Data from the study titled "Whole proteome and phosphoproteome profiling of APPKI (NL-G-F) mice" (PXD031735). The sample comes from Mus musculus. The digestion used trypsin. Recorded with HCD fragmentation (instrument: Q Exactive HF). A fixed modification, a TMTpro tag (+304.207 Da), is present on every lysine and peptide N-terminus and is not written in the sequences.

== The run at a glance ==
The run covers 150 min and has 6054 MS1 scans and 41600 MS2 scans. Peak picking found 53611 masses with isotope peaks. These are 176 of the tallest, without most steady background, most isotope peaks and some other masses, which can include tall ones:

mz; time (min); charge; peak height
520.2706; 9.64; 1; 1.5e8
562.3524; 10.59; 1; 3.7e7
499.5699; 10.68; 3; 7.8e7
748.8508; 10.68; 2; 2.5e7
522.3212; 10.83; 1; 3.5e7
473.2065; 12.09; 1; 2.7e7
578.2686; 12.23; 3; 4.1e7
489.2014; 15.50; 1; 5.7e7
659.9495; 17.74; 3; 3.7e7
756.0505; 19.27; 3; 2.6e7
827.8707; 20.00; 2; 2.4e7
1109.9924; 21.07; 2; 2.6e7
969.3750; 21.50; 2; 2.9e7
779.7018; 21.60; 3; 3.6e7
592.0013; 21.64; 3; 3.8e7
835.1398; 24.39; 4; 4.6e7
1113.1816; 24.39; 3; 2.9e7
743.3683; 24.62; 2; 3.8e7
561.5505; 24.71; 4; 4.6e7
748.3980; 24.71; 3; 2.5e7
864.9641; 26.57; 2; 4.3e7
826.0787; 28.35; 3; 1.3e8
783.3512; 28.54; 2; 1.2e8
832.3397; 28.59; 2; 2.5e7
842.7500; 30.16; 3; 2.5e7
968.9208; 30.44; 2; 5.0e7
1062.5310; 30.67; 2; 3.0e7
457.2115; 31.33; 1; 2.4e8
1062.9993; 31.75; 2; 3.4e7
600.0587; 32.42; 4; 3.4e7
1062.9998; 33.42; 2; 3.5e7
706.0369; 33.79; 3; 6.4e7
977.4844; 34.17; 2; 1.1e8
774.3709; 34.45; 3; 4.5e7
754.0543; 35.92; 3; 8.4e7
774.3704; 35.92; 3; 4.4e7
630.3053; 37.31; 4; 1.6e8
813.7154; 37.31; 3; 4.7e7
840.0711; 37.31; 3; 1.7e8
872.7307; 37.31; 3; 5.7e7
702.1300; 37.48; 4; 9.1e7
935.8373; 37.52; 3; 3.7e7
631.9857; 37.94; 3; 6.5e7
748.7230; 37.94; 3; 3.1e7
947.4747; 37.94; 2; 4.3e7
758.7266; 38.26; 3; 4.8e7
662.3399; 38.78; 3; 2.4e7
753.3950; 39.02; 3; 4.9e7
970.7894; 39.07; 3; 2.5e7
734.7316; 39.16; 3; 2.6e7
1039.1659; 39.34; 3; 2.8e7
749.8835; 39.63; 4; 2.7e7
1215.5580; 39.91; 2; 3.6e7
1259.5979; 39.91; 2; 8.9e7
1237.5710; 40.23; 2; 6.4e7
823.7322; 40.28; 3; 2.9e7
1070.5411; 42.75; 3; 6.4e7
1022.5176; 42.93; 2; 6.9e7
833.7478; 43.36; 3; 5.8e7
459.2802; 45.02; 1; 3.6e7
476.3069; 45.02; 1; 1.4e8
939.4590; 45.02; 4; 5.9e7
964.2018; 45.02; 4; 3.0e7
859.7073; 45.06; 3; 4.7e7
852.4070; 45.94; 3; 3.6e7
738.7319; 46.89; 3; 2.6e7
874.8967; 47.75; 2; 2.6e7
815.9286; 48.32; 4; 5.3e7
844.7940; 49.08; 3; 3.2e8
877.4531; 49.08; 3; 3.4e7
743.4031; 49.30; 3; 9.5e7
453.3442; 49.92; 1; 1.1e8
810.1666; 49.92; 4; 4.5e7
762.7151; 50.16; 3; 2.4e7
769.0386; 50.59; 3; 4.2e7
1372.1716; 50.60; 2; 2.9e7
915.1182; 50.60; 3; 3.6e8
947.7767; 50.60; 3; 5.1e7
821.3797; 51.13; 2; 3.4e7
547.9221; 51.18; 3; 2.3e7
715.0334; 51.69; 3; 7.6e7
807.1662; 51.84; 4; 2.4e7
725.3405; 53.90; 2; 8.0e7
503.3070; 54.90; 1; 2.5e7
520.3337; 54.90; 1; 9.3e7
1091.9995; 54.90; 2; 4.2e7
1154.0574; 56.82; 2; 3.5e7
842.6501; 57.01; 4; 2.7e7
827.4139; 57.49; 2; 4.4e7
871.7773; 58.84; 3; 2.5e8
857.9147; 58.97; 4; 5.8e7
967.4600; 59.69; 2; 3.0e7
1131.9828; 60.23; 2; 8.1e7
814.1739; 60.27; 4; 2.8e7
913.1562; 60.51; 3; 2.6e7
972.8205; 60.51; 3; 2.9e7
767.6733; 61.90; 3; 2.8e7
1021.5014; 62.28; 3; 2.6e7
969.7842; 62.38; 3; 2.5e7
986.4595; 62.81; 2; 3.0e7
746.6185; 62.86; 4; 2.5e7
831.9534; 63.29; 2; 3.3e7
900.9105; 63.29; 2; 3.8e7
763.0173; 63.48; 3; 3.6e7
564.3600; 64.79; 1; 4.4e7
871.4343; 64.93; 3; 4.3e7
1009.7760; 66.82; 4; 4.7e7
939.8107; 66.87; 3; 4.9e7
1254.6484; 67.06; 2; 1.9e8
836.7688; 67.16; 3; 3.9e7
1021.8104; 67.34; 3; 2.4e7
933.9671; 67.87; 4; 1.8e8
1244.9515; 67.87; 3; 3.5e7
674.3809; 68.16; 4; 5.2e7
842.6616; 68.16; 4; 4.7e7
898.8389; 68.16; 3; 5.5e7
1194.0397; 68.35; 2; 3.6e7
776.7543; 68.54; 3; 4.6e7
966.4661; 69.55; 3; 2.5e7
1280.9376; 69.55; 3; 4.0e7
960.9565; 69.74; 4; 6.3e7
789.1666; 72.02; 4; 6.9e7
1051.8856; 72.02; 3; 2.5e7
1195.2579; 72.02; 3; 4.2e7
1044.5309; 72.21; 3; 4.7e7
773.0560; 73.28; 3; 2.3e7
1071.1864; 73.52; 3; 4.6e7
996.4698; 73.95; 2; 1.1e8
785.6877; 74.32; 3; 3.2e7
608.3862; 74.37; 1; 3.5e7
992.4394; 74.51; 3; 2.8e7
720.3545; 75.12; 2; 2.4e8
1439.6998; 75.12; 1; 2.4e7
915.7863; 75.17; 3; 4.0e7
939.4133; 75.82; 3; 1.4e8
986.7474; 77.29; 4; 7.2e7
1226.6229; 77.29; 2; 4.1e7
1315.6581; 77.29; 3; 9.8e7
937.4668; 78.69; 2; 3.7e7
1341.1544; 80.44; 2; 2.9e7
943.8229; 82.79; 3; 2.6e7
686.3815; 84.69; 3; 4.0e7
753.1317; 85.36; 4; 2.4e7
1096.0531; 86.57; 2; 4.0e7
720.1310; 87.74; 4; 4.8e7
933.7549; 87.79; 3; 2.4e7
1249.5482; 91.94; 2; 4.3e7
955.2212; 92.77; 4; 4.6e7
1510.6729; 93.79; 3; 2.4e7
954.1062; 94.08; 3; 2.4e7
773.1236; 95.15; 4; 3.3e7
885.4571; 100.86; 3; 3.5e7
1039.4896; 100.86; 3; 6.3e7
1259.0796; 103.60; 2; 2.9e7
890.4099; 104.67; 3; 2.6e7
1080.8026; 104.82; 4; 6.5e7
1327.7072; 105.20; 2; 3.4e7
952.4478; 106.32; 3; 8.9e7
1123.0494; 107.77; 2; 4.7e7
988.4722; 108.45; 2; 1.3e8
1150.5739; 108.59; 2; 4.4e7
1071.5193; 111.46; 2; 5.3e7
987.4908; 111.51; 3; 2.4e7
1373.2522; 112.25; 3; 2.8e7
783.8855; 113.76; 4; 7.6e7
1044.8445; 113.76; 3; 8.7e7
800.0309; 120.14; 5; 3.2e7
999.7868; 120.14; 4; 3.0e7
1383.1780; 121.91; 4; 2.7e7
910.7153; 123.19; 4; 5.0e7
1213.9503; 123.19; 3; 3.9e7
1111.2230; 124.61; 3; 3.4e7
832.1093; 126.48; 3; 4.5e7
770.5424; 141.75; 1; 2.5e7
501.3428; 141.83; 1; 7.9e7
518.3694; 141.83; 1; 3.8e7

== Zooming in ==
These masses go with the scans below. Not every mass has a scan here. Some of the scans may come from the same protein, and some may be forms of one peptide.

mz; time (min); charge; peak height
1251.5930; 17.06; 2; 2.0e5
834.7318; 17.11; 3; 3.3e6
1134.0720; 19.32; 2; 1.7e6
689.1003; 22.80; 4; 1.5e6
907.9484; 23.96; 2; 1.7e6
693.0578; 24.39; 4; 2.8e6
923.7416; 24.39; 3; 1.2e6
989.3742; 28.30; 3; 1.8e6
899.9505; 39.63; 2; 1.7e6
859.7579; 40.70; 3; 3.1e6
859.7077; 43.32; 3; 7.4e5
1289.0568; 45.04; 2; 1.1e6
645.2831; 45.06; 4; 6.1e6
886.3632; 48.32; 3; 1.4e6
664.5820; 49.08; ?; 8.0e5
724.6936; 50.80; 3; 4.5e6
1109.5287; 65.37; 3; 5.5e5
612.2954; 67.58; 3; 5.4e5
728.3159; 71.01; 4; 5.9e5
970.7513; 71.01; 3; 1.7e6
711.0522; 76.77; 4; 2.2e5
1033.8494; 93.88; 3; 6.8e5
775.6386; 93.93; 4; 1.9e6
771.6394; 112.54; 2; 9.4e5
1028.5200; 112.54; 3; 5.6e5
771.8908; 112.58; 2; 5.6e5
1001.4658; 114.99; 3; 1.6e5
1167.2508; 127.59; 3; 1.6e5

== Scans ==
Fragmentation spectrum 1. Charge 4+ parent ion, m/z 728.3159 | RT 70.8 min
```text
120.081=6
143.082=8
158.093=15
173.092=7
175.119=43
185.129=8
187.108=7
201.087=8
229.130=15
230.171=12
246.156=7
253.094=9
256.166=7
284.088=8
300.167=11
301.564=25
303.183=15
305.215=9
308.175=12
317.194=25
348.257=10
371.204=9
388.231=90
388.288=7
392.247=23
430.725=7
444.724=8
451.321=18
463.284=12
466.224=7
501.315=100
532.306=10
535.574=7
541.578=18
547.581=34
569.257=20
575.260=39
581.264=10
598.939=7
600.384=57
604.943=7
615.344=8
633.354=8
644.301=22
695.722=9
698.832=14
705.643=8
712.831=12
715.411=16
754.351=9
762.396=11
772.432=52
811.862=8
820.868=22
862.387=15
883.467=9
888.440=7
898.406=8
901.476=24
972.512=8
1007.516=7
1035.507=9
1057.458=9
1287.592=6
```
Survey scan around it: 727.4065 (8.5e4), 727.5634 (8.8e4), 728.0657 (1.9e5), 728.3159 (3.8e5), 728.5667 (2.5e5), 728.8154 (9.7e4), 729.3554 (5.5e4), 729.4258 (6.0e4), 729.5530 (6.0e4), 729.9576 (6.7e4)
Assigned peaks: 501.32 -> y5, 388.23 -> y4, 600.38 -> y6, 772.43 -> y8, 175.12 -> y1, 317.19 -> y3, 901.48 -> y9, 392.25 -> b1, 715.41 -> y7, 158.09 -> y1-NH3, 229.13 -> y2-NH3, 463.28 -> b2, 762.40 -> b5-H3PO4, 300.17 -> y3-NH3, 532.31 -> b3-H3PO4, 371.20 -> y4-NH3, 305.22 -> cleaved tag, 883.47 -> y9-H2O, 633.35 -> b4-H3PO4, 201.09 -> internal AE, 972.51 -> y10, 143.08 -> internal AA, 185.13 -> internal LA, 246.16 -> y2, 173.09 -> internal TA, 256.17 -> internal LAA, 120.08 -> immonium F
Candidates: {"SAS(+79.97)TES(+79.97)GFHNHTDTAEGDVLAAAR with an M+2 precursor": "55%", "SAS(+79.97)TESGFHNHT(+79.97)DTAEGDVLAAAR with an M+2 precursor": "15%", "SAST(+79.97)ES(+79.97)GFHNHTDTAEGDVLAAAR with an M+2 precursor": "10%", "SAS(+79.97)TESGFHNHTDT(+79.97)AEGDVLAAAR with an M+2 precursor": "5%"}
Positional isomers that this scan does not fully resolve.
Source protein: Amyloid-beta A4 precursor protein-binding family A member 1 (Apba1, B2RUJ5)

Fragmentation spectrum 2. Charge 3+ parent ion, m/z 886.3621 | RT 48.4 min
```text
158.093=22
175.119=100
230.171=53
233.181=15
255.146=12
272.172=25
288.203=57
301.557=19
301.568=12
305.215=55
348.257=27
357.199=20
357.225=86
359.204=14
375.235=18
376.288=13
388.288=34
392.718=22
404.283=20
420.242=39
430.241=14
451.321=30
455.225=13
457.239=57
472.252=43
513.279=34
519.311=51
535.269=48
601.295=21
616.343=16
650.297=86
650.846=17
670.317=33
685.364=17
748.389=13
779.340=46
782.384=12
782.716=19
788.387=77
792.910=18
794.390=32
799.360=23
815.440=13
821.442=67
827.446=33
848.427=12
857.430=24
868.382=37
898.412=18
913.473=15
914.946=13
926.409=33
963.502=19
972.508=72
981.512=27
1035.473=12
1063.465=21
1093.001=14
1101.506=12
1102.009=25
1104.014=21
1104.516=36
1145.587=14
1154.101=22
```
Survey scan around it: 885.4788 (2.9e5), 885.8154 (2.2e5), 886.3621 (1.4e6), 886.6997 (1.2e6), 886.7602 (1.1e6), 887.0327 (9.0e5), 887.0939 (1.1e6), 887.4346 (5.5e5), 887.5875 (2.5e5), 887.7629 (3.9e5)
Assigned peaks: 175.12 -> y1, 357.23 -> y3-H3PO4, 650.30 -> b3, 288.20 -> y2, 305.22 -> cleaved tag, 535.27 -> b2, 779.34 -> b4, 472.25 -> y4-H3PO4, 420.24 -> b1, 926.41 -> b5, 158.09 -> y1-NH3, 601.30 -> y5-H3PO4, 1063.47 -> b6, 898.41 -> a5, 748.39 -> b7^2, 1035.47 -> a6
Candidates: {"DDDEFHKS(+79.97)ES(+79.97)EDS(+79.97)IR": "95%"}
Source protein: Sodium channel protein type 1 subunit alpha (Scn1a, A2APX8)

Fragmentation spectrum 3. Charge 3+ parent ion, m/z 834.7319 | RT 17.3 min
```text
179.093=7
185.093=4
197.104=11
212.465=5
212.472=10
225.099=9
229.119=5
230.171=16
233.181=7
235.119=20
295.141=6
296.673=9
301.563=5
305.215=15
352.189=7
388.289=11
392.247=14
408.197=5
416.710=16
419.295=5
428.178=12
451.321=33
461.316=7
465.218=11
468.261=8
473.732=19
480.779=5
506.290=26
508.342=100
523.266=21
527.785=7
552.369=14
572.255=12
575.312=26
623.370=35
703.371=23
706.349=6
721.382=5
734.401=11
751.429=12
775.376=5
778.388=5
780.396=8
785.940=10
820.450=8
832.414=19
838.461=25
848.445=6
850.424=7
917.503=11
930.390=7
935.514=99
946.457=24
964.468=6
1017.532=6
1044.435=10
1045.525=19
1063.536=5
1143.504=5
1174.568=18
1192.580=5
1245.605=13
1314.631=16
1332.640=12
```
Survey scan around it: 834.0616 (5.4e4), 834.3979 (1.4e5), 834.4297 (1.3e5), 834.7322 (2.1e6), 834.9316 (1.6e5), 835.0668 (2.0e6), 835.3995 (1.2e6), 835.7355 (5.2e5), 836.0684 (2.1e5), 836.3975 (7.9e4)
Assigned peaks: 508.34 -> y2, 935.51 -> y6, 623.37 -> y3, 451.32 -> y1, 506.29 -> b2, 575.31 -> b3-H3PO4, 838.46 -> y5, 946.46 -> b6-H3PO4, 703.37 -> b4-H3PO4, 235.12 -> internal HP, 1045.53 -> b7-H3PO4, 832.41 -> b5-H3PO4, 1174.57 -> b8-H3PO4, 305.22 -> cleaved tag, 392.25 -> b1, 1245.61 -> b9-H3PO4, 751.43 -> y4, 428.18 -> internal PSQD, 1332.64 -> b10-H3PO4, 917.50 -> y6-H2O, 197.10 -> internal SH-CO, 734.40 -> y4-NH3, 1044.44 -> b6, 225.10 -> internal SH, 820.45 -> y5-H2O, 468.26 -> y6^2, 527.79 -> y7-H2O^2, 930.39 -> b5, 229.12 -> internal VE, 778.39 -> y12-NH3^2, 1143.50 -> b7, 185.09 -> internal PS
Candidates: {"SNS(+79.97)QENVEASHPSQDGK": "98%"}
Source protein: Amyloid-beta A4 precursor protein-binding family A member 1 (Apba1, B2RUJ5)

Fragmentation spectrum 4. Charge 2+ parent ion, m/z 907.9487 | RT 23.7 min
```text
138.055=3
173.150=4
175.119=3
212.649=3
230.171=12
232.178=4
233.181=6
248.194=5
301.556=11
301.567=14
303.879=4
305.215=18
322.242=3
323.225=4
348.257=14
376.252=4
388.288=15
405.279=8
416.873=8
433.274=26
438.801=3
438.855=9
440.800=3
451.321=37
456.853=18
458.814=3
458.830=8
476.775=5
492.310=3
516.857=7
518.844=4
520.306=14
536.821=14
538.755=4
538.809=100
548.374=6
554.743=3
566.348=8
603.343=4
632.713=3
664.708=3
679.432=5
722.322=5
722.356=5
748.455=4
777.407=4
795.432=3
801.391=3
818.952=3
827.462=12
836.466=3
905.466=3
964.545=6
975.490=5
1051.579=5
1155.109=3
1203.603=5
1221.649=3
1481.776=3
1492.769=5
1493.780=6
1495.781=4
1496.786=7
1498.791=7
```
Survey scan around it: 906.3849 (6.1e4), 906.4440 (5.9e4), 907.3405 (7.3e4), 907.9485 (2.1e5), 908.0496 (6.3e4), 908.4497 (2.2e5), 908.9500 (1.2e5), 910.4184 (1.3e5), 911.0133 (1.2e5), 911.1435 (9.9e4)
Assigned peaks: 451.32 -> y1, 433.27 -> b1, 305.22 -> cleaved tag, 520.31 -> b2, 566.35 -> y2, 405.28 -> a1, 679.43 -> y3, 748.46 -> y4-H3PO4, 603.34 -> b3-CH4SO, 777.41 -> b5-CH4SO, 905.47 -> b6-CH4SO, 492.31 -> a2
Candidates: {"QSM(+15.99)SSQS(+79.97)LDK": "80%", "QSM(+15.99)SS(+79.97)QSLDK": "15%", "QSM(+15.99)S(+79.97)SQSLDK": "5%"}
Positional isomers that this scan does not fully resolve.
Source protein: Amyloid-beta A4 precursor protein-binding family A member 1 (Apba1, B2RUJ5)

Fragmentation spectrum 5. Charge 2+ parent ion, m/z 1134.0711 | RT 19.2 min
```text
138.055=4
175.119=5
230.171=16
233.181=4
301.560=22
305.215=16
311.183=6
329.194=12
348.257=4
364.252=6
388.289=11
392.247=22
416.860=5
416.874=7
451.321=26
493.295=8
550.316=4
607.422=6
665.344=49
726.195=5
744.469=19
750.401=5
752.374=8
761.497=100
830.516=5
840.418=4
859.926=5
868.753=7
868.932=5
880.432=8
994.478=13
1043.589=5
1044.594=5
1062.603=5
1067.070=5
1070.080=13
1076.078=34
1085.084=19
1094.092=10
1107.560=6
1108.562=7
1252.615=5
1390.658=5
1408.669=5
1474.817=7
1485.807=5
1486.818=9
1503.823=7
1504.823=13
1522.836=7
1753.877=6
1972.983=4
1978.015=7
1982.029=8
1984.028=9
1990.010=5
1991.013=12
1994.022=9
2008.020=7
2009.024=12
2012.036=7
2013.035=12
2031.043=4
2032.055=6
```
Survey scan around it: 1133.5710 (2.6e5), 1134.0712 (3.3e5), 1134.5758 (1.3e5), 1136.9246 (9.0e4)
Assigned peaks: 761.50 -> y4, 665.34 -> b4, 451.32 -> y1, 392.25 -> b1, 744.47 -> y4-NH3, 305.22 -> cleaved tag, 1504.82 -> y12-H3PO4+i, 994.48 -> b7, 493.30 -> b2, 880.43 -> b6, 752.37 -> b5, 1108.56 -> b8+i, 1503.82 -> y12-H3PO4, 607.42 -> y2, 364.25 -> a1, 311.18 -> internal PGR, 1107.56 -> b8, 830.52 -> y5-H3PO4, 550.32 -> b3
Candidates: {"STGDSQNLGSSS(+79.97)PGRK with an M+1 precursor": "95%"}
Source protein: Growth arrest-specific protein 7 (Gas7, Q60780)

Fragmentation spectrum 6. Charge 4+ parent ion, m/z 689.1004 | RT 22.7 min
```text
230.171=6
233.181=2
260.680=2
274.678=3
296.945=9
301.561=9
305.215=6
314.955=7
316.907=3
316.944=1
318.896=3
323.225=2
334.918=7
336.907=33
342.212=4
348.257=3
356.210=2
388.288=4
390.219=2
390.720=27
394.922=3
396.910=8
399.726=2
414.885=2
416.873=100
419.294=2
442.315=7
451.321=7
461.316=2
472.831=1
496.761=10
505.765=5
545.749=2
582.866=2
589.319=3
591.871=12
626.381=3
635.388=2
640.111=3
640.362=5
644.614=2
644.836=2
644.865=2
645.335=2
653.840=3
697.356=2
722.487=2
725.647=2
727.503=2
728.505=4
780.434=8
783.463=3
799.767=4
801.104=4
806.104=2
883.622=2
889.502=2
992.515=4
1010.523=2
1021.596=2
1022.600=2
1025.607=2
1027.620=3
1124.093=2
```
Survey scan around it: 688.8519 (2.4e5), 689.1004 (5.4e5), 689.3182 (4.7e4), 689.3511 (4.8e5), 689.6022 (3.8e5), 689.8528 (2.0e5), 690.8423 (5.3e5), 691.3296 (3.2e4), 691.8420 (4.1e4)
Assigned peaks: no ion series assigned
Candidates: no reliable match

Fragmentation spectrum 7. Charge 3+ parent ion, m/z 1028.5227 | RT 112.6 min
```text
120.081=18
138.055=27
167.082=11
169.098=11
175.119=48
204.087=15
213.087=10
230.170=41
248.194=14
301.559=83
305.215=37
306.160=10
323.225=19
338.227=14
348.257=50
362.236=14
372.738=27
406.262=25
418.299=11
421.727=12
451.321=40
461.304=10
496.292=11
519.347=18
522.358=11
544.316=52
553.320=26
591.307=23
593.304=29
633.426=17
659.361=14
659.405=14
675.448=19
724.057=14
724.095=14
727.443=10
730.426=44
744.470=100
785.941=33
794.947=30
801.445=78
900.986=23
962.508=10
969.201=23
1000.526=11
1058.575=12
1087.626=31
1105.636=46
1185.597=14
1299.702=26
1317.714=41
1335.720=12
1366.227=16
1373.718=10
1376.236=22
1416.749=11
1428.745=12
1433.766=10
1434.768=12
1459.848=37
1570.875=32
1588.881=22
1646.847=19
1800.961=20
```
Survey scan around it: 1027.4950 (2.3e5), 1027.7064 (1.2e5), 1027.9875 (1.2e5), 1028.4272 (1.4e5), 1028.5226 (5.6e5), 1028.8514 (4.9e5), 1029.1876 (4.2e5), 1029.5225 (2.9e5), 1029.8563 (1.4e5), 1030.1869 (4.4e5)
Assigned peaks: 744.47 -> b4-H3PO4, 801.45 -> y6, 175.12 -> y1, 730.43 -> y9^2, 1459.85 -> y9, 305.22 -> cleaved tag, 785.94 -> y10-H2O^2, 1570.88 -> y10-H2O, 794.95 -> y10^2, 593.30 -> b7-H3PO4^2, 372.74 -> b4-H3PO4^2, 406.26 -> b1, 900.99 -> y12^2, 591.31 -> y4, 1588.88 -> y10, 1800.96 -> y12, 675.45 -> b3, 519.35 -> b2, 1185.60 -> b7-H3PO4, 659.41 -> internal EPK, 338.23 -> b3^2, 421.73 -> b4^2, 1000.53 -> internal PDEPKE, 496.29 -> internal PIWV, 306.16 -> y2, 213.09 -> internal PD
Candidates: {"TIRS(+79.97)PYT(+79.97)PDEPKEPIWVMR": "98%"}
Source protein: Amyloid-beta A4 precursor protein-binding family A member 1 (Apba1, B2RUJ5)

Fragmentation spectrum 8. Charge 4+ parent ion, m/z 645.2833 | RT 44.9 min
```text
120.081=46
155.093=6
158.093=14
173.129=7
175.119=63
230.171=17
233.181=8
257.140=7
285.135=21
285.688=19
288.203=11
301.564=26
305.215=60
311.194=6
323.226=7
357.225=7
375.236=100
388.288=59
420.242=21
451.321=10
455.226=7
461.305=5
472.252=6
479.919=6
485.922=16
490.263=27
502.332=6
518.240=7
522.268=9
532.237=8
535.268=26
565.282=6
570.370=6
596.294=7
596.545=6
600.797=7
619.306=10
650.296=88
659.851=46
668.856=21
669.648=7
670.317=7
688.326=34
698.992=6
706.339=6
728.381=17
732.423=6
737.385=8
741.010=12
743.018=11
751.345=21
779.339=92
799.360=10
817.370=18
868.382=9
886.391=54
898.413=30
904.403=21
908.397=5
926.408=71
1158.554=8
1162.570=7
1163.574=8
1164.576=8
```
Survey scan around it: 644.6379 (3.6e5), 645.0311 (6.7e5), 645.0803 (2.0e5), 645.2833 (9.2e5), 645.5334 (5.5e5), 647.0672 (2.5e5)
Assigned peaks: 375.24 -> y3, 779.34 -> b4, 650.30 -> b3, 926.41 -> b5, 175.12 -> y1, 305.22 -> cleaved tag, 120.08 -> immonium F, 688.33 -> y6-H3PO4, 898.41 -> a5, 490.26 -> y4, 535.27 -> b2, 751.35 -> a4, 420.24 -> b1, 285.14 -> internal FH, 817.37 -> y7-H3PO4, 158.09 -> y1-NH3, 288.20 -> y2, 619.31 -> y5, 532.24 -> b6^2, 357.23 -> y3-H2O, 257.14 -> internal FH-CO, 472.25 -> y4-H2O, 570.37 -> internal HK, 908.40 -> b5-H2O
Candidates: {"DDDEFHKS(+79.97)ES(+79.97)EDSIR with an M+1 precursor": "99%"}
Source protein: Sodium channel protein type 1 subunit alpha (Scn1a, A2APX8)

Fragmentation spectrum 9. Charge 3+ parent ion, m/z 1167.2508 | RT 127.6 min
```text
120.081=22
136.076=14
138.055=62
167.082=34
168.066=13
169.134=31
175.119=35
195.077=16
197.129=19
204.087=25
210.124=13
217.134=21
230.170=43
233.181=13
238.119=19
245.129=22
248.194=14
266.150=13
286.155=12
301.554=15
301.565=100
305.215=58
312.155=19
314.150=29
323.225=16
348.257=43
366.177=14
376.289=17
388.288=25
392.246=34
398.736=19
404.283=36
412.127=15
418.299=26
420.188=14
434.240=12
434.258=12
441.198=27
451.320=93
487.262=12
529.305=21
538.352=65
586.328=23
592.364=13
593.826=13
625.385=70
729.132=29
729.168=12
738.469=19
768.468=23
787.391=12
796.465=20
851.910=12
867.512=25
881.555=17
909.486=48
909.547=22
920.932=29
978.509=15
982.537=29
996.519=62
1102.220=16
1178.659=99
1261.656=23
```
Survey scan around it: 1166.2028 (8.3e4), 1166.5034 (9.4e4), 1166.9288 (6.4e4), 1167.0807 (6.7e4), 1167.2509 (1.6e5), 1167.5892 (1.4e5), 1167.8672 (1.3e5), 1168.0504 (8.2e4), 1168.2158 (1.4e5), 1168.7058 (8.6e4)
Assigned peaks: 1178.66 -> y8, 451.32 -> y1, 625.39 -> y3, 538.35 -> y2, 996.52 -> b7, 305.22 -> cleaved tag, 909.49 -> b6, 404.28 -> b1, 982.54 -> y6, 441.20 -> internal PVDE, 867.51 -> y5, 1261.66 -> b10-H3PO4, 120.08 -> immonium F, 738.47 -> y4, 312.16 -> internal PVD, 376.29 -> a1, 412.13 -> internal S(+79.97)PF, 978.51 -> b7-H2O, 592.36 -> b3, 434.26 -> y5^2
Candidates: {"VSTTTDSPVS(+79.97)PAQAAS(+79.97)PFIPVDELSSK": "85%"}
Source protein: P2R1A-PPP2R2A-interacting phosphatase regulator 1 (Pabir1, Q9DB52)

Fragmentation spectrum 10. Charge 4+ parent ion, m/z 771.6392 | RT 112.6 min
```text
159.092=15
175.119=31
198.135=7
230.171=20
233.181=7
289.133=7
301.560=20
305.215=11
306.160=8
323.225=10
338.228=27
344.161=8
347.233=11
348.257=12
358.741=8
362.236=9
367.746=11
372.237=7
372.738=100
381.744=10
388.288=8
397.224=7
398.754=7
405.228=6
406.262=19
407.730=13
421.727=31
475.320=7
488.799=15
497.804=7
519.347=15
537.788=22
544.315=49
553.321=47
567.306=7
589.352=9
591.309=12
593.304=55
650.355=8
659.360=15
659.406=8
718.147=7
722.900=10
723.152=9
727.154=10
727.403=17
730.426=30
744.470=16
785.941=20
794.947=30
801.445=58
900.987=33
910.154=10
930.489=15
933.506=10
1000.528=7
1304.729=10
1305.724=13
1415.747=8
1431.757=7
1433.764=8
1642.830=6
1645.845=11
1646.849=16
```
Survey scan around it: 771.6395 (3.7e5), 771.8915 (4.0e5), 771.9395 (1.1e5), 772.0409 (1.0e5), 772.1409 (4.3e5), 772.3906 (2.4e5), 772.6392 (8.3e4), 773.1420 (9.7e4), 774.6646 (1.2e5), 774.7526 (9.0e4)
The same neutral mass as scan 7, at another charge and at about the same time. Shared peaks include scan 7's b4^2, y1, y2, y4, y6, y9^2, y10^2 and y12^2.
Assigned peaks: 372.74 -> b4-H3PO4^2, 801.45 -> y6, 593.30 -> b7-H3PO4^2, 900.99 -> y12^2, 175.12 -> y1, 421.73 -> b4^2, 794.95 -> y10^2, 730.43 -> y9^2, 338.23 -> b3^2, 785.94 -> y10-H2O^2, 406.26 -> b1, 744.47 -> b4-H3PO4, 930.49 -> y7, 159.09 -> immonium W, 519.35 -> b2, 591.31 -> y4, 305.22 -> cleaved tag, 306.16 -> y2, 659.41 -> internal EPK, 289.13 -> y2-NH3, 397.22 -> internal PIW, 1000.53 -> internal PDEPKE, 405.23 -> y3
Candidates: {"TIRS(+79.97)PYT(+79.97)PDEPKEPIWVMR": "95%"}
Source protein: Amyloid-beta A4 precursor protein-binding family A member 1 (Apba1, B2RUJ5)

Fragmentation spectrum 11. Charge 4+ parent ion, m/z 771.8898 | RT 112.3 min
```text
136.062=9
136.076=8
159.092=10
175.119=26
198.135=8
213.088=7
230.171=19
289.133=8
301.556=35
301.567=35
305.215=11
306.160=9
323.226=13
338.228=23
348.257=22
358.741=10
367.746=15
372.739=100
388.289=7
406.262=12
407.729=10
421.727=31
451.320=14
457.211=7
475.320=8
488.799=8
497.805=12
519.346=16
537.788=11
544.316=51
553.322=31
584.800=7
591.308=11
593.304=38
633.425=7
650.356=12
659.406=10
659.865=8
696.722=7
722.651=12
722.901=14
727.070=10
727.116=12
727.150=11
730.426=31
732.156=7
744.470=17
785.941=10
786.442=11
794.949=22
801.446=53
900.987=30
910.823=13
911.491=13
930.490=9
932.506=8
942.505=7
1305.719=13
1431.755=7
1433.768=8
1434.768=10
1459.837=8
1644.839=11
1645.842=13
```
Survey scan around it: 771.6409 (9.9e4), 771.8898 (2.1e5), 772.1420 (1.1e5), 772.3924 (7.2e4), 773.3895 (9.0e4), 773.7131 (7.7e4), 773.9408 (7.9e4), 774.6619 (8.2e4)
Assigned peaks: 372.74 -> b4-H3PO4^2, 801.45 -> y6, 593.30 -> b7-H3PO4^2, 421.73 -> b4^2, 730.43 -> y9^2, 900.99 -> y12^2, 175.12 -> y1, 338.23 -> b3^2, 794.95 -> y10^2, 744.47 -> b4-H3PO4, 519.35 -> b2, 406.26 -> b1, 786.44 -> y10-H2O^2+i, 591.31 -> y4, 305.22 -> cleaved tag, 785.94 -> y10-H2O^2, 659.41 -> internal EPK, 159.09 -> immonium W, 930.49 -> y7, 306.16 -> y2, 136.08 -> immonium Y, 289.13 -> y2-NH3, 1459.84 -> y9, 942.51 -> y13-H3PO4^2, 213.09 -> internal PD
Candidates: {"TIRS(+79.97)PYT(+79.97)PDEPKEPIWVMR with an M+1 precursor": "98%"}
Source protein: Amyloid-beta A4 precursor protein-binding family A member 1 (Apba1, B2RUJ5)

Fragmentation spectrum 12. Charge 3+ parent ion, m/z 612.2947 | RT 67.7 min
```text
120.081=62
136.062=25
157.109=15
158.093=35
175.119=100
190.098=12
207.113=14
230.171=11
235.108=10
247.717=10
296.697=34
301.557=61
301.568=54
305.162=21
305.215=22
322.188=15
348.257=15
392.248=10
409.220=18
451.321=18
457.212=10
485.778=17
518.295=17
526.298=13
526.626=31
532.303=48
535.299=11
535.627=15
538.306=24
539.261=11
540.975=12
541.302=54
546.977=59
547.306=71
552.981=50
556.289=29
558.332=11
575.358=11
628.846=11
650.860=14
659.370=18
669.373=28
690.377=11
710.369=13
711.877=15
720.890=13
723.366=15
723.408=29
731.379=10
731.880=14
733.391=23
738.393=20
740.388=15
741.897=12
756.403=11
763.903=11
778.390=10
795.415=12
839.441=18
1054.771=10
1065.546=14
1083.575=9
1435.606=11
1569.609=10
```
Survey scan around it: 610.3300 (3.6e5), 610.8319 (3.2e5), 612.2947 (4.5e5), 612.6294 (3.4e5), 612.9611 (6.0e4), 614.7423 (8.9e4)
Assigned peaks: 175.12 -> y1, 120.08 -> immonium F, 158.09 -> y1-NH3, 556.29 -> y4, 669.37 -> y5, 305.22 -> cleaved tag, 305.16 -> y2-NH3, 738.39 -> y6-H2O, 839.44 -> y7-H3PO4, 409.22 -> y3, 322.19 -> y2, 157.11 -> y1-H2O, 539.26 -> y4-NH3, 575.36 -> b2, 558.33 -> b2-NH3, 756.40 -> y6
Candidates: {"RNS(+79.97)RT(+79.97)SLFSFR": "65%", "RNS(+79.97)RTS(+79.97)LFSFR": "30%"}
Positional isomers that this scan does not fully resolve.
Source protein: Sodium channel protein type 1 subunit alpha (Scn1a, A2APX8)

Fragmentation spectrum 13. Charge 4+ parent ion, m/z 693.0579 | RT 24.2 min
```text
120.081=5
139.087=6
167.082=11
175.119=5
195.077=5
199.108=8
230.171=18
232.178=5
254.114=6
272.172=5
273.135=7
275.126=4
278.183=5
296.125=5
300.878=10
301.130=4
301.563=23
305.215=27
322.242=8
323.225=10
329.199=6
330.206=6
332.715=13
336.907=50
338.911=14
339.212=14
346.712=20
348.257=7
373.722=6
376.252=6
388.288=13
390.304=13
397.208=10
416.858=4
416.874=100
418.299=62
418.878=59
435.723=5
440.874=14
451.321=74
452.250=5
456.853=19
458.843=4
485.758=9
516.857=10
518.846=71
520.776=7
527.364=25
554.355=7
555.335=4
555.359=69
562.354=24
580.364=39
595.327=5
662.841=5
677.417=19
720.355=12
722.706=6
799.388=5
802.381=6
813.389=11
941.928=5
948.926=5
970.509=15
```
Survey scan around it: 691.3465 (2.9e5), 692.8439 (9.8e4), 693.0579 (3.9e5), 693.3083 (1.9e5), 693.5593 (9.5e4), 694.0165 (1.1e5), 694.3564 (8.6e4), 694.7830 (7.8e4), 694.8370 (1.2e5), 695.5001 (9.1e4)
Assigned peaks: 451.32 -> y1, 555.36 -> b2, 418.30 -> b1, 580.36 -> y2, 305.22 -> cleaved tag, 527.36 -> a2, 562.35 -> y2-H2O, 346.71 -> b3^2, 677.42 -> y3, 970.51 -> b5, 339.21 -> y3^2, 390.30 -> a1, 720.36 -> b9-H3PO4^2, 813.39 -> b11-H3PO4^2, 485.76 -> b5^2, 273.14 -> internal HY-CO, 373.72 -> y4-H3PO4^2, 330.21 -> y3-H2O^2, 278.18 -> b2^2, 662.84 -> b8-H3PO4^2, 275.13 -> internal HH, 301.13 -> internal HY
Candidates: {"LHHYDERS(+79.97)DGESDS(+79.97)PEK": "95%"}
Source protein: Amyloid-beta A4 precursor protein-binding family A member 1 (Apba1, B2RUJ5)

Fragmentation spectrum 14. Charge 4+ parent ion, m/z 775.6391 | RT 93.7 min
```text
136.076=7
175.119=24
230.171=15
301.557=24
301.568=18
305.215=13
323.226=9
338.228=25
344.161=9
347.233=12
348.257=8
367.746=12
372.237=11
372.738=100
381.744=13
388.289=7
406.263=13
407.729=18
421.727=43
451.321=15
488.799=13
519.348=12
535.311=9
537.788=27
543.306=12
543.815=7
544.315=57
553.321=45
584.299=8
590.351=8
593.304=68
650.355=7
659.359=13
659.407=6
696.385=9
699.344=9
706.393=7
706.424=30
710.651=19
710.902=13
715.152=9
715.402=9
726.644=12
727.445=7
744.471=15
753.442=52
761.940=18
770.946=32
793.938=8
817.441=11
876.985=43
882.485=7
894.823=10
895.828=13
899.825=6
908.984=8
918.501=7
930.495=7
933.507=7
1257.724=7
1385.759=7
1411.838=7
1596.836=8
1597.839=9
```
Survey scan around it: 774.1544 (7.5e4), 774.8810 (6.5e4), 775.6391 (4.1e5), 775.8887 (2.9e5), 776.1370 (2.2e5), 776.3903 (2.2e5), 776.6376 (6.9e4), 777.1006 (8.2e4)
Against scan 7, this peptide measures about 15.98 Da heavier. The peaks in common include that scan's b1, b2, b3^2, b4^2 and y1. Shifted by that mass, divided by the ion's charge: that scan's y6 to 817.44, y12^2 to 908.98.
Assigned peaks: 372.74 -> b4-H3PO4^2, 593.30 -> b7-H3PO4^2, 753.44 -> y6-CH4SO, 876.99 -> y12-CH4SO^2, 421.73 -> b4^2, 338.23 -> b3^2, 175.12 -> y1, 744.47 -> b4-H3PO4, 406.26 -> b1, 305.22 -> cleaved tag, 543.31 -> y4-CH4SO, 519.35 -> b2, 817.44 -> y6, 699.34 -> b9-H3PO4^2, 793.94 -> y10-H2O^2, 908.98 -> y12^2, 882.49 -> y7-CH4SO, 1411.84 -> y9-CH4SO, 136.08 -> immonium Y, 659.41 -> internal EPK
Candidates: {"TIRS(+79.97)PYT(+79.97)PDEPKEPIWVM(+15.99)R": "85%"}
Source protein: Amyloid-beta A4 precursor protein-binding family A member 1 (Apba1, B2RUJ5)

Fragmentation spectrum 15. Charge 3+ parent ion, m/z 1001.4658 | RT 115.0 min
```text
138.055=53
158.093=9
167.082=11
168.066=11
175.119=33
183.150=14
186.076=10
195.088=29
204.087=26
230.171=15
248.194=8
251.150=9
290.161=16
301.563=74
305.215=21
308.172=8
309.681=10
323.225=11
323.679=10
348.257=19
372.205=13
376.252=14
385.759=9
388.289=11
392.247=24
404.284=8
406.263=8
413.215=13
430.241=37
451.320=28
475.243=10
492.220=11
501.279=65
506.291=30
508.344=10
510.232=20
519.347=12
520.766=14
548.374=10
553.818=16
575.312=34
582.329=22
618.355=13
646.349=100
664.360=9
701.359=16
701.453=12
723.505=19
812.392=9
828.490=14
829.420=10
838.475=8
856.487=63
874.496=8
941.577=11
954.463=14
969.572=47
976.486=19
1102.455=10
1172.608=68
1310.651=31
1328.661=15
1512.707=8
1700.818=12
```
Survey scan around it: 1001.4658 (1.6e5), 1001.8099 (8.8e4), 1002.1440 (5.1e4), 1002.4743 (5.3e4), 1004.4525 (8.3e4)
Assigned peaks: 646.35 -> b4-H3PO4, 1172.61 -> y11, 501.28 -> y5, 856.49 -> b6-H3PO4, 969.57 -> b7-H3PO4, 430.24 -> y4, 575.31 -> b3-H3PO4, 175.12 -> y1, 506.29 -> b2, 195.09 -> internal HG, 392.25 -> b1, 582.33 -> b9-H3PO4^2, 305.22 -> cleaved tag, 976.49 -> y9, 701.36 -> y7, 553.82 -> b8-H3PO4^2, 1328.66 -> y13-H3PO4, 954.46 -> b6, 413.22 -> y4-NH3, 1700.82 -> y17-H3PO4, 829.42 -> y8, 158.09 -> y1-NH3, 812.39 -> y8-NH3, 251.15 -> internal IH, 308.17 -> internal IHG
Candidates: {"SNS(+79.97)APLIHGLSDSS(+79.97)PVFQAEAPSAR": "75%", "SNS(+79.97)APLIHGLSDS(+79.97)SPVFQAEAPSAR": "10%"}
Positional isomers that this scan does not fully resolve.
Source protein: P2R1A-PPP2R2A-interacting phosphatase regulator 1 (Pabir1, Q9DB52)

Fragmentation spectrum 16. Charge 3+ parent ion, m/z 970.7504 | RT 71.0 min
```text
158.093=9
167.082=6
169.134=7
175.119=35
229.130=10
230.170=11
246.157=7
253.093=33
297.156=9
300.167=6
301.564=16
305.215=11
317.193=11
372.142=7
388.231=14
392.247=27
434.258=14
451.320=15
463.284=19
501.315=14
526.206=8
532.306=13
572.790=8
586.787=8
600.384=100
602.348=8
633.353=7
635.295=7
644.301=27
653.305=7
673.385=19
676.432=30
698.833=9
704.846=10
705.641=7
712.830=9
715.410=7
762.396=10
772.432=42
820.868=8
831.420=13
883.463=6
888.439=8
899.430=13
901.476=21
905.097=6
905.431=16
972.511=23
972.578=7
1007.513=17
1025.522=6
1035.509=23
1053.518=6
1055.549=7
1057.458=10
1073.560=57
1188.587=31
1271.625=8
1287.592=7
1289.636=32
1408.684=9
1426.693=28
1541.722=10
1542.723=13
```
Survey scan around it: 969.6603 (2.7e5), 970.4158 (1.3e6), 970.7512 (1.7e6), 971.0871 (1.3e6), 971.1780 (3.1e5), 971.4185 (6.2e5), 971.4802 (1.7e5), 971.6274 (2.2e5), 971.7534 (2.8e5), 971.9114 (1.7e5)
Assigned peaks: 600.38 -> y6, 1073.56 -> y11, 772.43 -> y8, 175.12 -> y1, 253.09 -> internal HN(+0.98), 1289.64 -> y13, 1188.59 -> y12, 1426.69 -> y14, 392.25 -> b1, 972.51 -> y10, 901.48 -> y9, 463.28 -> b2, 388.23 -> y4, 501.32 -> y5, 532.31 -> b3-H2O, 1542.72 -> y15+i, 305.22 -> cleaved tag, 317.19 -> y3, 1541.72 -> y15, 704.85 -> y14-H2O^2, 229.13 -> y2-NH3, 762.40 -> b5-H3PO4, 158.09 -> y1-NH3, 1408.68 -> y14-H2O, 1271.63 -> y13-H2O, 246.16 -> y2, 633.35 -> b4-H3PO4, 1055.55 -> y11-H2O, 715.41 -> y7, 883.46 -> y9-H2O, 300.17 -> y3-NH3
Candidates: {"SAST(+79.97)ES(+79.97)GFHN(+0.98)HTDTAEGDVLAAAR with an M+1 precursor": "70%", "SAS(+79.97)TESGFHNHT(+79.97)DTAEGDVLAAAR with an M+2 precursor": "10%"}
Source protein: Amyloid-beta A4 precursor protein-binding family A member 1 (Apba1, B2RUJ5), if the peptide is right

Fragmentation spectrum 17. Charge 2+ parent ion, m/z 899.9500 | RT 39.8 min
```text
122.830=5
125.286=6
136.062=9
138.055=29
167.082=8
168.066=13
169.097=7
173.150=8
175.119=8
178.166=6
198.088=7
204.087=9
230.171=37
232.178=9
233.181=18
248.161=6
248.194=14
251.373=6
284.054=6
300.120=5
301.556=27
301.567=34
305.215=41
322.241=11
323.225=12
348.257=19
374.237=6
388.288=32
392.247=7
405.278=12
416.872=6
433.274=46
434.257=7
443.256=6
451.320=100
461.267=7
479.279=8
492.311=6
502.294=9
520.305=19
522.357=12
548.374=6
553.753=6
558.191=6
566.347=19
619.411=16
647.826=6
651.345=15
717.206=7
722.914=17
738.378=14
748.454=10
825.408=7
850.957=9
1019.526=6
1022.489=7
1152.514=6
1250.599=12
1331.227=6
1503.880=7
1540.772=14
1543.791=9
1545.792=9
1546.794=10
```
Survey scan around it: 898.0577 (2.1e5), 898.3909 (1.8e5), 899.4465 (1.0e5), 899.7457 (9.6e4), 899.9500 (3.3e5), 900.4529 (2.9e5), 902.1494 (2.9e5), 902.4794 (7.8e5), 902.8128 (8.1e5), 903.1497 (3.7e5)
Assigned peaks: 451.32 -> y1, 433.27 -> b1, 305.22 -> cleaved tag, 566.35 -> y2, 520.31 -> b2, 651.35 -> b3, 738.38 -> b4, 1250.60 -> b9-H3PO4, 405.28 -> a1, 748.45 -> y4-H3PO4, 502.29 -> b2-H2O, 850.96 -> prec-H3PO4^2, 825.41 -> b5, 1022.49 -> b7-H3PO4, 492.31 -> a2
Candidates: {"QSMSSQS(+79.97)LDK": "98%"}
Source protein: Amyloid-beta A4 precursor protein-binding family A member 1 (Apba1, B2RUJ5)

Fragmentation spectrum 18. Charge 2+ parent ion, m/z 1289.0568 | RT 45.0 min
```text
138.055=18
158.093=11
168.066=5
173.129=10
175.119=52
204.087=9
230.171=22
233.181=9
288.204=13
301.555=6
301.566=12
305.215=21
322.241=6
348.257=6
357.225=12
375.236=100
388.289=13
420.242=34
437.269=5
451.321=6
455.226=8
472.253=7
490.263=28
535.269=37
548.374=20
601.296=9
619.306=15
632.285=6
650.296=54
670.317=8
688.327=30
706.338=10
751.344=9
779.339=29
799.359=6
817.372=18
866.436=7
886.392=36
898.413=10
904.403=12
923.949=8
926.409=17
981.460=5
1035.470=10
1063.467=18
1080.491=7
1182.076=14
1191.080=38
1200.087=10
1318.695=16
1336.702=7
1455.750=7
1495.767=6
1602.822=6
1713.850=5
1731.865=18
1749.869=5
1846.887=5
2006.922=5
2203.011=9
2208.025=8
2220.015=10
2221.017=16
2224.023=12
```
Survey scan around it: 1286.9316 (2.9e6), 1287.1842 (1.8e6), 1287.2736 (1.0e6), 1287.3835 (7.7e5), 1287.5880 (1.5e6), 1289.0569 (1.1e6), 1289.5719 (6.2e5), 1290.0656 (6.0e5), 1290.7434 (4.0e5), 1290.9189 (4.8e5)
Relative to scan 2, this peptide measures about 79.97 Da lighter. Recurring here: scan 2's b1, b2, b3, b4, b5, b6, y1 and y2.
Assigned peaks: 375.24 -> y3, 650.30 -> b3, 175.12 -> y1, 535.27 -> b2, 420.24 -> b1, 688.33 -> y6-H3PO4, 779.34 -> b4, 490.26 -> y4, 305.22 -> cleaved tag, 1063.47 -> b6, 817.37 -> y7-H3PO4, 926.41 -> b5, 619.31 -> y5, 288.20 -> y2, 357.23 -> y3-H2O, 158.09 -> y1-NH3, 898.41 -> a5, 1035.47 -> a6, 751.34 -> a4, 601.30 -> y5-H2O, 472.25 -> y4-H2O, 632.29 -> b3-H2O, 1495.77 -> b7
Candidates: {"DDDEFHKS(+79.97)ES(+79.97)EDSIR": "98%"}
Source protein: Sodium channel protein type 1 subunit alpha (Scn1a, A2APX8)

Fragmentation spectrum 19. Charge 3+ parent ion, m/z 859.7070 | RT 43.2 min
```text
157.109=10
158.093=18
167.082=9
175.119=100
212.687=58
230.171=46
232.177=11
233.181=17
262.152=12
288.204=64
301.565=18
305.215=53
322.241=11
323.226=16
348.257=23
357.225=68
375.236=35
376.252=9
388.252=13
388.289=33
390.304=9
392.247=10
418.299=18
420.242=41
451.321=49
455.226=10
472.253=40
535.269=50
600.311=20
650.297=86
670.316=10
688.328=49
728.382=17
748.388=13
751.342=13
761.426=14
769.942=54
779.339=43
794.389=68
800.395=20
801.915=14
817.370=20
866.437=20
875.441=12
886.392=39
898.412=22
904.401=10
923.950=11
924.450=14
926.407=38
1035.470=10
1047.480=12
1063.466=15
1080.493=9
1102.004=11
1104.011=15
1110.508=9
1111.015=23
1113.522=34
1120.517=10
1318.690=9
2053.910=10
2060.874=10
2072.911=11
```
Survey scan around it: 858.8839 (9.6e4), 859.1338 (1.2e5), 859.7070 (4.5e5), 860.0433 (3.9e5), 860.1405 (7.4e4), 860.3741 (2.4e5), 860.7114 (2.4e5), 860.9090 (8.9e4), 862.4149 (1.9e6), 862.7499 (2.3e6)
Same neutral mass as scan 18, in a different charge state, but 2 min earlier. A modification may sit on another residue here, which would move the fragments between the two sites. Shared peaks include that scan's b1, b2, b3, b4, b5, b6, y1 and y2.
Assigned peaks: 175.12 -> y1, 650.30 -> b3, 357.23 -> y3-H3PO4, 288.20 -> y2, 305.22 -> cleaved tag, 535.27 -> b2, 688.33 -> y6-H3PO4, 779.34 -> b4, 420.24 -> b1, 472.25 -> y4-H3PO4, 926.41 -> b5, 898.41 -> a5, 817.37 -> y7-H3PO4, 158.09 -> y1-NH3, 1063.47 -> b6, 751.34 -> a4, 748.39 -> b7^2, 157.11 -> y1-H2O, 1035.47 -> a6, 392.25 -> a1
Candidates: {"DDDEFHKS(+79.97)ESEDS(+79.97)IR": "98%"}
Source protein: Sodium channel protein type 1 subunit alpha (Scn1a, A2APX8)

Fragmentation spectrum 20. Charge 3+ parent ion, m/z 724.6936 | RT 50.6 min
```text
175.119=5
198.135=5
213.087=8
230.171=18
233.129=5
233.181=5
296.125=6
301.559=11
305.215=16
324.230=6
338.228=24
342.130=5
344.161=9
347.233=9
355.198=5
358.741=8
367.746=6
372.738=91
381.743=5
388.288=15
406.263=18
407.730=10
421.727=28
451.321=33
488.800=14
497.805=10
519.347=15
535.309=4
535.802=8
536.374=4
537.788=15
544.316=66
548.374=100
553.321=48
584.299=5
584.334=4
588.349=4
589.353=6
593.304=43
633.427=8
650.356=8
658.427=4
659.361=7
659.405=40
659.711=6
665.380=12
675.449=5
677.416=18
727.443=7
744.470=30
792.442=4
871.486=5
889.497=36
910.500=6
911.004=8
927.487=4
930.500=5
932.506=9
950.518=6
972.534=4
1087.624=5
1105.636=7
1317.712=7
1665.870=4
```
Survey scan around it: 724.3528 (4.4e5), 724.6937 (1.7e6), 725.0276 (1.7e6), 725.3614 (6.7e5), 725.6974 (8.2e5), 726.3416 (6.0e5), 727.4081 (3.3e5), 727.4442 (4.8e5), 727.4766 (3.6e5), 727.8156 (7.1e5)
Relative to scan 10, this peptide measures about 911.47 Da lighter. The peaks in common include scan 10's b1, b2, b3^2 and b4^2.
Assigned peaks: 548.37 -> y2, 372.74 -> b4-H3PO4^2, 593.30 -> b7-H3PO4^2, 659.41 -> y3-H2O, 889.50 -> y5, 451.32 -> y1, 744.47 -> b4-H3PO4, 421.73 -> b4^2, 338.23 -> b3^2, 677.42 -> y3, 406.26 -> b1, 305.22 -> cleaved tag, 519.35 -> b2, 213.09 -> internal PD, 871.49 -> y5-H2O, 675.45 -> b3, 342.13 -> internal PDE, 658.43 -> b3-NH3, 972.53 -> y6-H3PO4, 792.44 -> y4
Candidates: {"TIRS(+79.97)PYT(+79.97)PDEPK": "95%"}
Source protein: Amyloid-beta A4 precursor protein-binding family A member 1 (Apba1, B2RUJ5)

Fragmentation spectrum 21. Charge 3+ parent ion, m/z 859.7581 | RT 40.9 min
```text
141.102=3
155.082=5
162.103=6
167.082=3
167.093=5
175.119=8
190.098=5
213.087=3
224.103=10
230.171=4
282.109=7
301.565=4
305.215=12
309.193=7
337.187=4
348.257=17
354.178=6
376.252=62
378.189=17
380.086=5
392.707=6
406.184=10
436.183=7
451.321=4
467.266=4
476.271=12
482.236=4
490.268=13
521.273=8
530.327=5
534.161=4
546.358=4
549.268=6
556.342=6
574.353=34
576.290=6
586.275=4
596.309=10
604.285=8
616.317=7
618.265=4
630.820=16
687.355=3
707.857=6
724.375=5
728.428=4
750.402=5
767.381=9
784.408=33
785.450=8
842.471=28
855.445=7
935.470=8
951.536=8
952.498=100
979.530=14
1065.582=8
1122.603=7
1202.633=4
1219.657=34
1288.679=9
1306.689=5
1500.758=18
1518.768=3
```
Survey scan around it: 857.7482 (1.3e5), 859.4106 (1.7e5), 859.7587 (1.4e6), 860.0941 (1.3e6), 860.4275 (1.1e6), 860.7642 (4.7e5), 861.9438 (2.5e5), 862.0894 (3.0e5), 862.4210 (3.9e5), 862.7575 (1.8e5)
Assigned peaks: 952.50 -> y9, 376.25 -> b1, 1219.66 -> y12, 574.35 -> b3, 784.41 -> y7, 842.47 -> b7, 1500.76 -> y15-H3PO4, 348.26 -> a1, 630.82 -> b11-H3PO4^2, 979.53 -> b8, 490.27 -> b8^2, 305.22 -> cleaved tag, 406.18 -> internal PGGGH, 596.31 -> b10^2, 767.38 -> y7-NH3, 1288.68 -> y13-H3PO4, 1065.58 -> y10, 175.12 -> y1, 935.47 -> y9-NH3, 785.45 -> b6, 951.54 -> a8, 855.45 -> y8, 616.32 -> y5, 1122.60 -> y11, 707.86 -> b13-H3PO4^2, 392.71 -> y7^2, 556.34 -> b3-H2O, 354.18 -> internal PAGQ, 380.09 -> internal PDS(+79.97), 155.08 -> internal PG, 337.19 -> internal PAPA, 1202.63 -> y12-NH3, 728.43 -> b5, 546.36 -> a3, 534.16 -> internal PDS(+79.97)PG, 482.24 -> internal PAGQQ, 687.36 -> y6, 213.09 -> internal PD
Candidates: {"APTPGGGHPDS(+79.97)PGLPAPAGQQQR": "99%"}
Source protein: Amyloid-beta A4 precursor protein-binding family A member 1 (Apba1, B2RUJ5)

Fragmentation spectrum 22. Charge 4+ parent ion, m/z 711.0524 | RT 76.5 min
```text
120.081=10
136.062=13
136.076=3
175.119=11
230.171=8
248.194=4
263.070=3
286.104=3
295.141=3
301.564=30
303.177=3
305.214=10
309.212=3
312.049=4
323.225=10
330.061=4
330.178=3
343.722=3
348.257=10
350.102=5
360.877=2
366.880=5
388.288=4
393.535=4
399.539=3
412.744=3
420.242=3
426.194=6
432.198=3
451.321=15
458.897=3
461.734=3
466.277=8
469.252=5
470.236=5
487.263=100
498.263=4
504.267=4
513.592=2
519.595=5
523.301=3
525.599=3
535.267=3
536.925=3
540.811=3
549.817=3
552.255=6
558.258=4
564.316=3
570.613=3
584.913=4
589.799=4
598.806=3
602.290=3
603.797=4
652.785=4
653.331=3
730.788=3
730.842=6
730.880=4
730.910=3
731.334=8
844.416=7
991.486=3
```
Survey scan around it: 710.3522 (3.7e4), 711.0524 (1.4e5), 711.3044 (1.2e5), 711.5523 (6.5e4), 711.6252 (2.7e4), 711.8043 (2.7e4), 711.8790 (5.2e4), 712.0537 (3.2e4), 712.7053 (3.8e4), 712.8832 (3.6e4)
Assigned peaks: 487.26 -> y4, 175.12 -> y1, 120.08 -> immonium F, 305.21 -> cleaved tag, 731.33 -> y6, 844.42 -> y7, 350.10 -> internal SM(+15.99)D, 469.25 -> y4-H2O, 470.24 -> y4-NH3, 652.79 -> b7-H3PO4^2, 602.29 -> y5, 303.18 -> y2, 309.21 -> b2^2, 991.49 -> y8, 343.72 -> b3-H3PO4^2
Candidates: {"RRS(+79.97)S(+79.97)S(+79.97)FHVSM(+15.99)DFLEDPSQR": "80%", "RRS(+79.97)S(+79.97)SFHVS(+79.97)M(+15.99)DFLEDPSQR": "5%", "RRS(+79.97)SS(+79.97)FHVS(+79.97)M(+15.99)DFLEDPSQR": "5%"}
Positional isomers that this scan does not fully resolve.
Source protein: Sodium channel protein type 1 subunit alpha (Scn1a, A2APX8)

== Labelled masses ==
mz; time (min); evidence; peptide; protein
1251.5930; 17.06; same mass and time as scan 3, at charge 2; SNS(+79.97)QENVEASHPSQDGK; Apba1
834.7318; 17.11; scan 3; SNS(+79.97)QENVEASHPSQDGK; Apba1
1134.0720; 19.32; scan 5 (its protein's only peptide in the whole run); STGDSQNLGSSS(+79.97)PGRK with an M+1 precursor; Gas7 (rests on one peptide)
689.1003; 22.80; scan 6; unknown; -
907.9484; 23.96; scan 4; QSM(+15.99)SSQS(+79.97)LDK (site uncertain); Apba1
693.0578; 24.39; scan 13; LHHYDERS(+79.97)DGESDS(+79.97)PEK; Apba1
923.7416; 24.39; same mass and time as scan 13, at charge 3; LHHYDERS(+79.97)DGESDS(+79.97)PEK; Apba1
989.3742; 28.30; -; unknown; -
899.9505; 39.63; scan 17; QSMSSQS(+79.97)LDK; Apba1
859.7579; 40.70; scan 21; APTPGGGHPDS(+79.97)PGLPAPAGQQQR; Apba1
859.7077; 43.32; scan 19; DDDEFHKS(+79.97)ESEDS(+79.97)IR; Scn1a
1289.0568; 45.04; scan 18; DDDEFHKS(+79.97)ES(+79.97)EDSIR; Scn1a
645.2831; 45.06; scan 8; DDDEFHKS(+79.97)ES(+79.97)EDSIR with an M+1 precursor; Scn1a
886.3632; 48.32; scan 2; DDDEFHKS(+79.97)ES(+79.97)EDS(+79.97)IR; Scn1a
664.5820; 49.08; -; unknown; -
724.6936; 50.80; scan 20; TIRS(+79.97)PYT(+79.97)PDEPK; Apba1
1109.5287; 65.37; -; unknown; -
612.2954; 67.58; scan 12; RNS(+79.97)RT(+79.97)SLFSFR (site uncertain); Scn1a
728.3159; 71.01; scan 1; SAS(+79.97)TES(+79.97)GFHNHTDTAEGDVLAAAR with an M+2 precursor (site uncertain); Apba1
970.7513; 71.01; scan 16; SAST(+79.97)ES(+79.97)GFHN(+0.98)HTDTAEGDVLAAAR with an M+1 precursor (uncertain); Apba1, if the peptide is right
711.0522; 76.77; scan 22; RRS(+79.97)S(+79.97)S(+79.97)FHVSM(+15.99)DFLEDPSQR (site uncertain); Scn1a
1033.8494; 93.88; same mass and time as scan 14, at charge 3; TIRS(+79.97)PYT(+79.97)PDEPKEPIWVM(+15.99)R; Apba1
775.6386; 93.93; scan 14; TIRS(+79.97)PYT(+79.97)PDEPKEPIWVM(+15.99)R; Apba1
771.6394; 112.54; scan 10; TIRS(+79.97)PYT(+79.97)PDEPKEPIWVMR; Apba1
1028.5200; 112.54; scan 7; TIRS(+79.97)PYT(+79.97)PDEPKEPIWVMR; Apba1
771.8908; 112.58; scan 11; TIRS(+79.97)PYT(+79.97)PDEPKEPIWVMR with an M+1 precursor; Apba1
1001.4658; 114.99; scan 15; SNS(+79.97)APLIHGLSDSS(+79.97)PVFQAEAPSAR (site uncertain); Pabir1
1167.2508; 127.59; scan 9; VSTTTDSPVS(+79.97)PAQAAS(+79.97)PFIPVDELSSK; Pabir1

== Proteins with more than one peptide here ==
- Scans 1, 3, 4, 7, 10, 11, 13, 14, 17, 20 and 21: 7 peptides of Amyloid-beta A4 precursor protein-binding family A member 1 (Apba1, B2RUJ5). These scans cover residues 82-105, 239-255, 283-292, 307-329, 369-387 and 571-587 of its 842 residues. Scan 16 may belong here too.
- Scans 2, 8, 12, 18, 19 and 22: 3 peptides of Sodium channel protein type 1 subunit alpha (Scn1a, A2APX8). These scans cover residues 516-530, 568-578 and 692-710 of its 2009 residues.
- Scans 9 and 15: 2 peptides of P2R1A-PPP2R2A-interacting phosphatase regulator 1 (Pabir1, Q9DB52). These scans cover residues 32-56 and 258-284 of its 284 residues.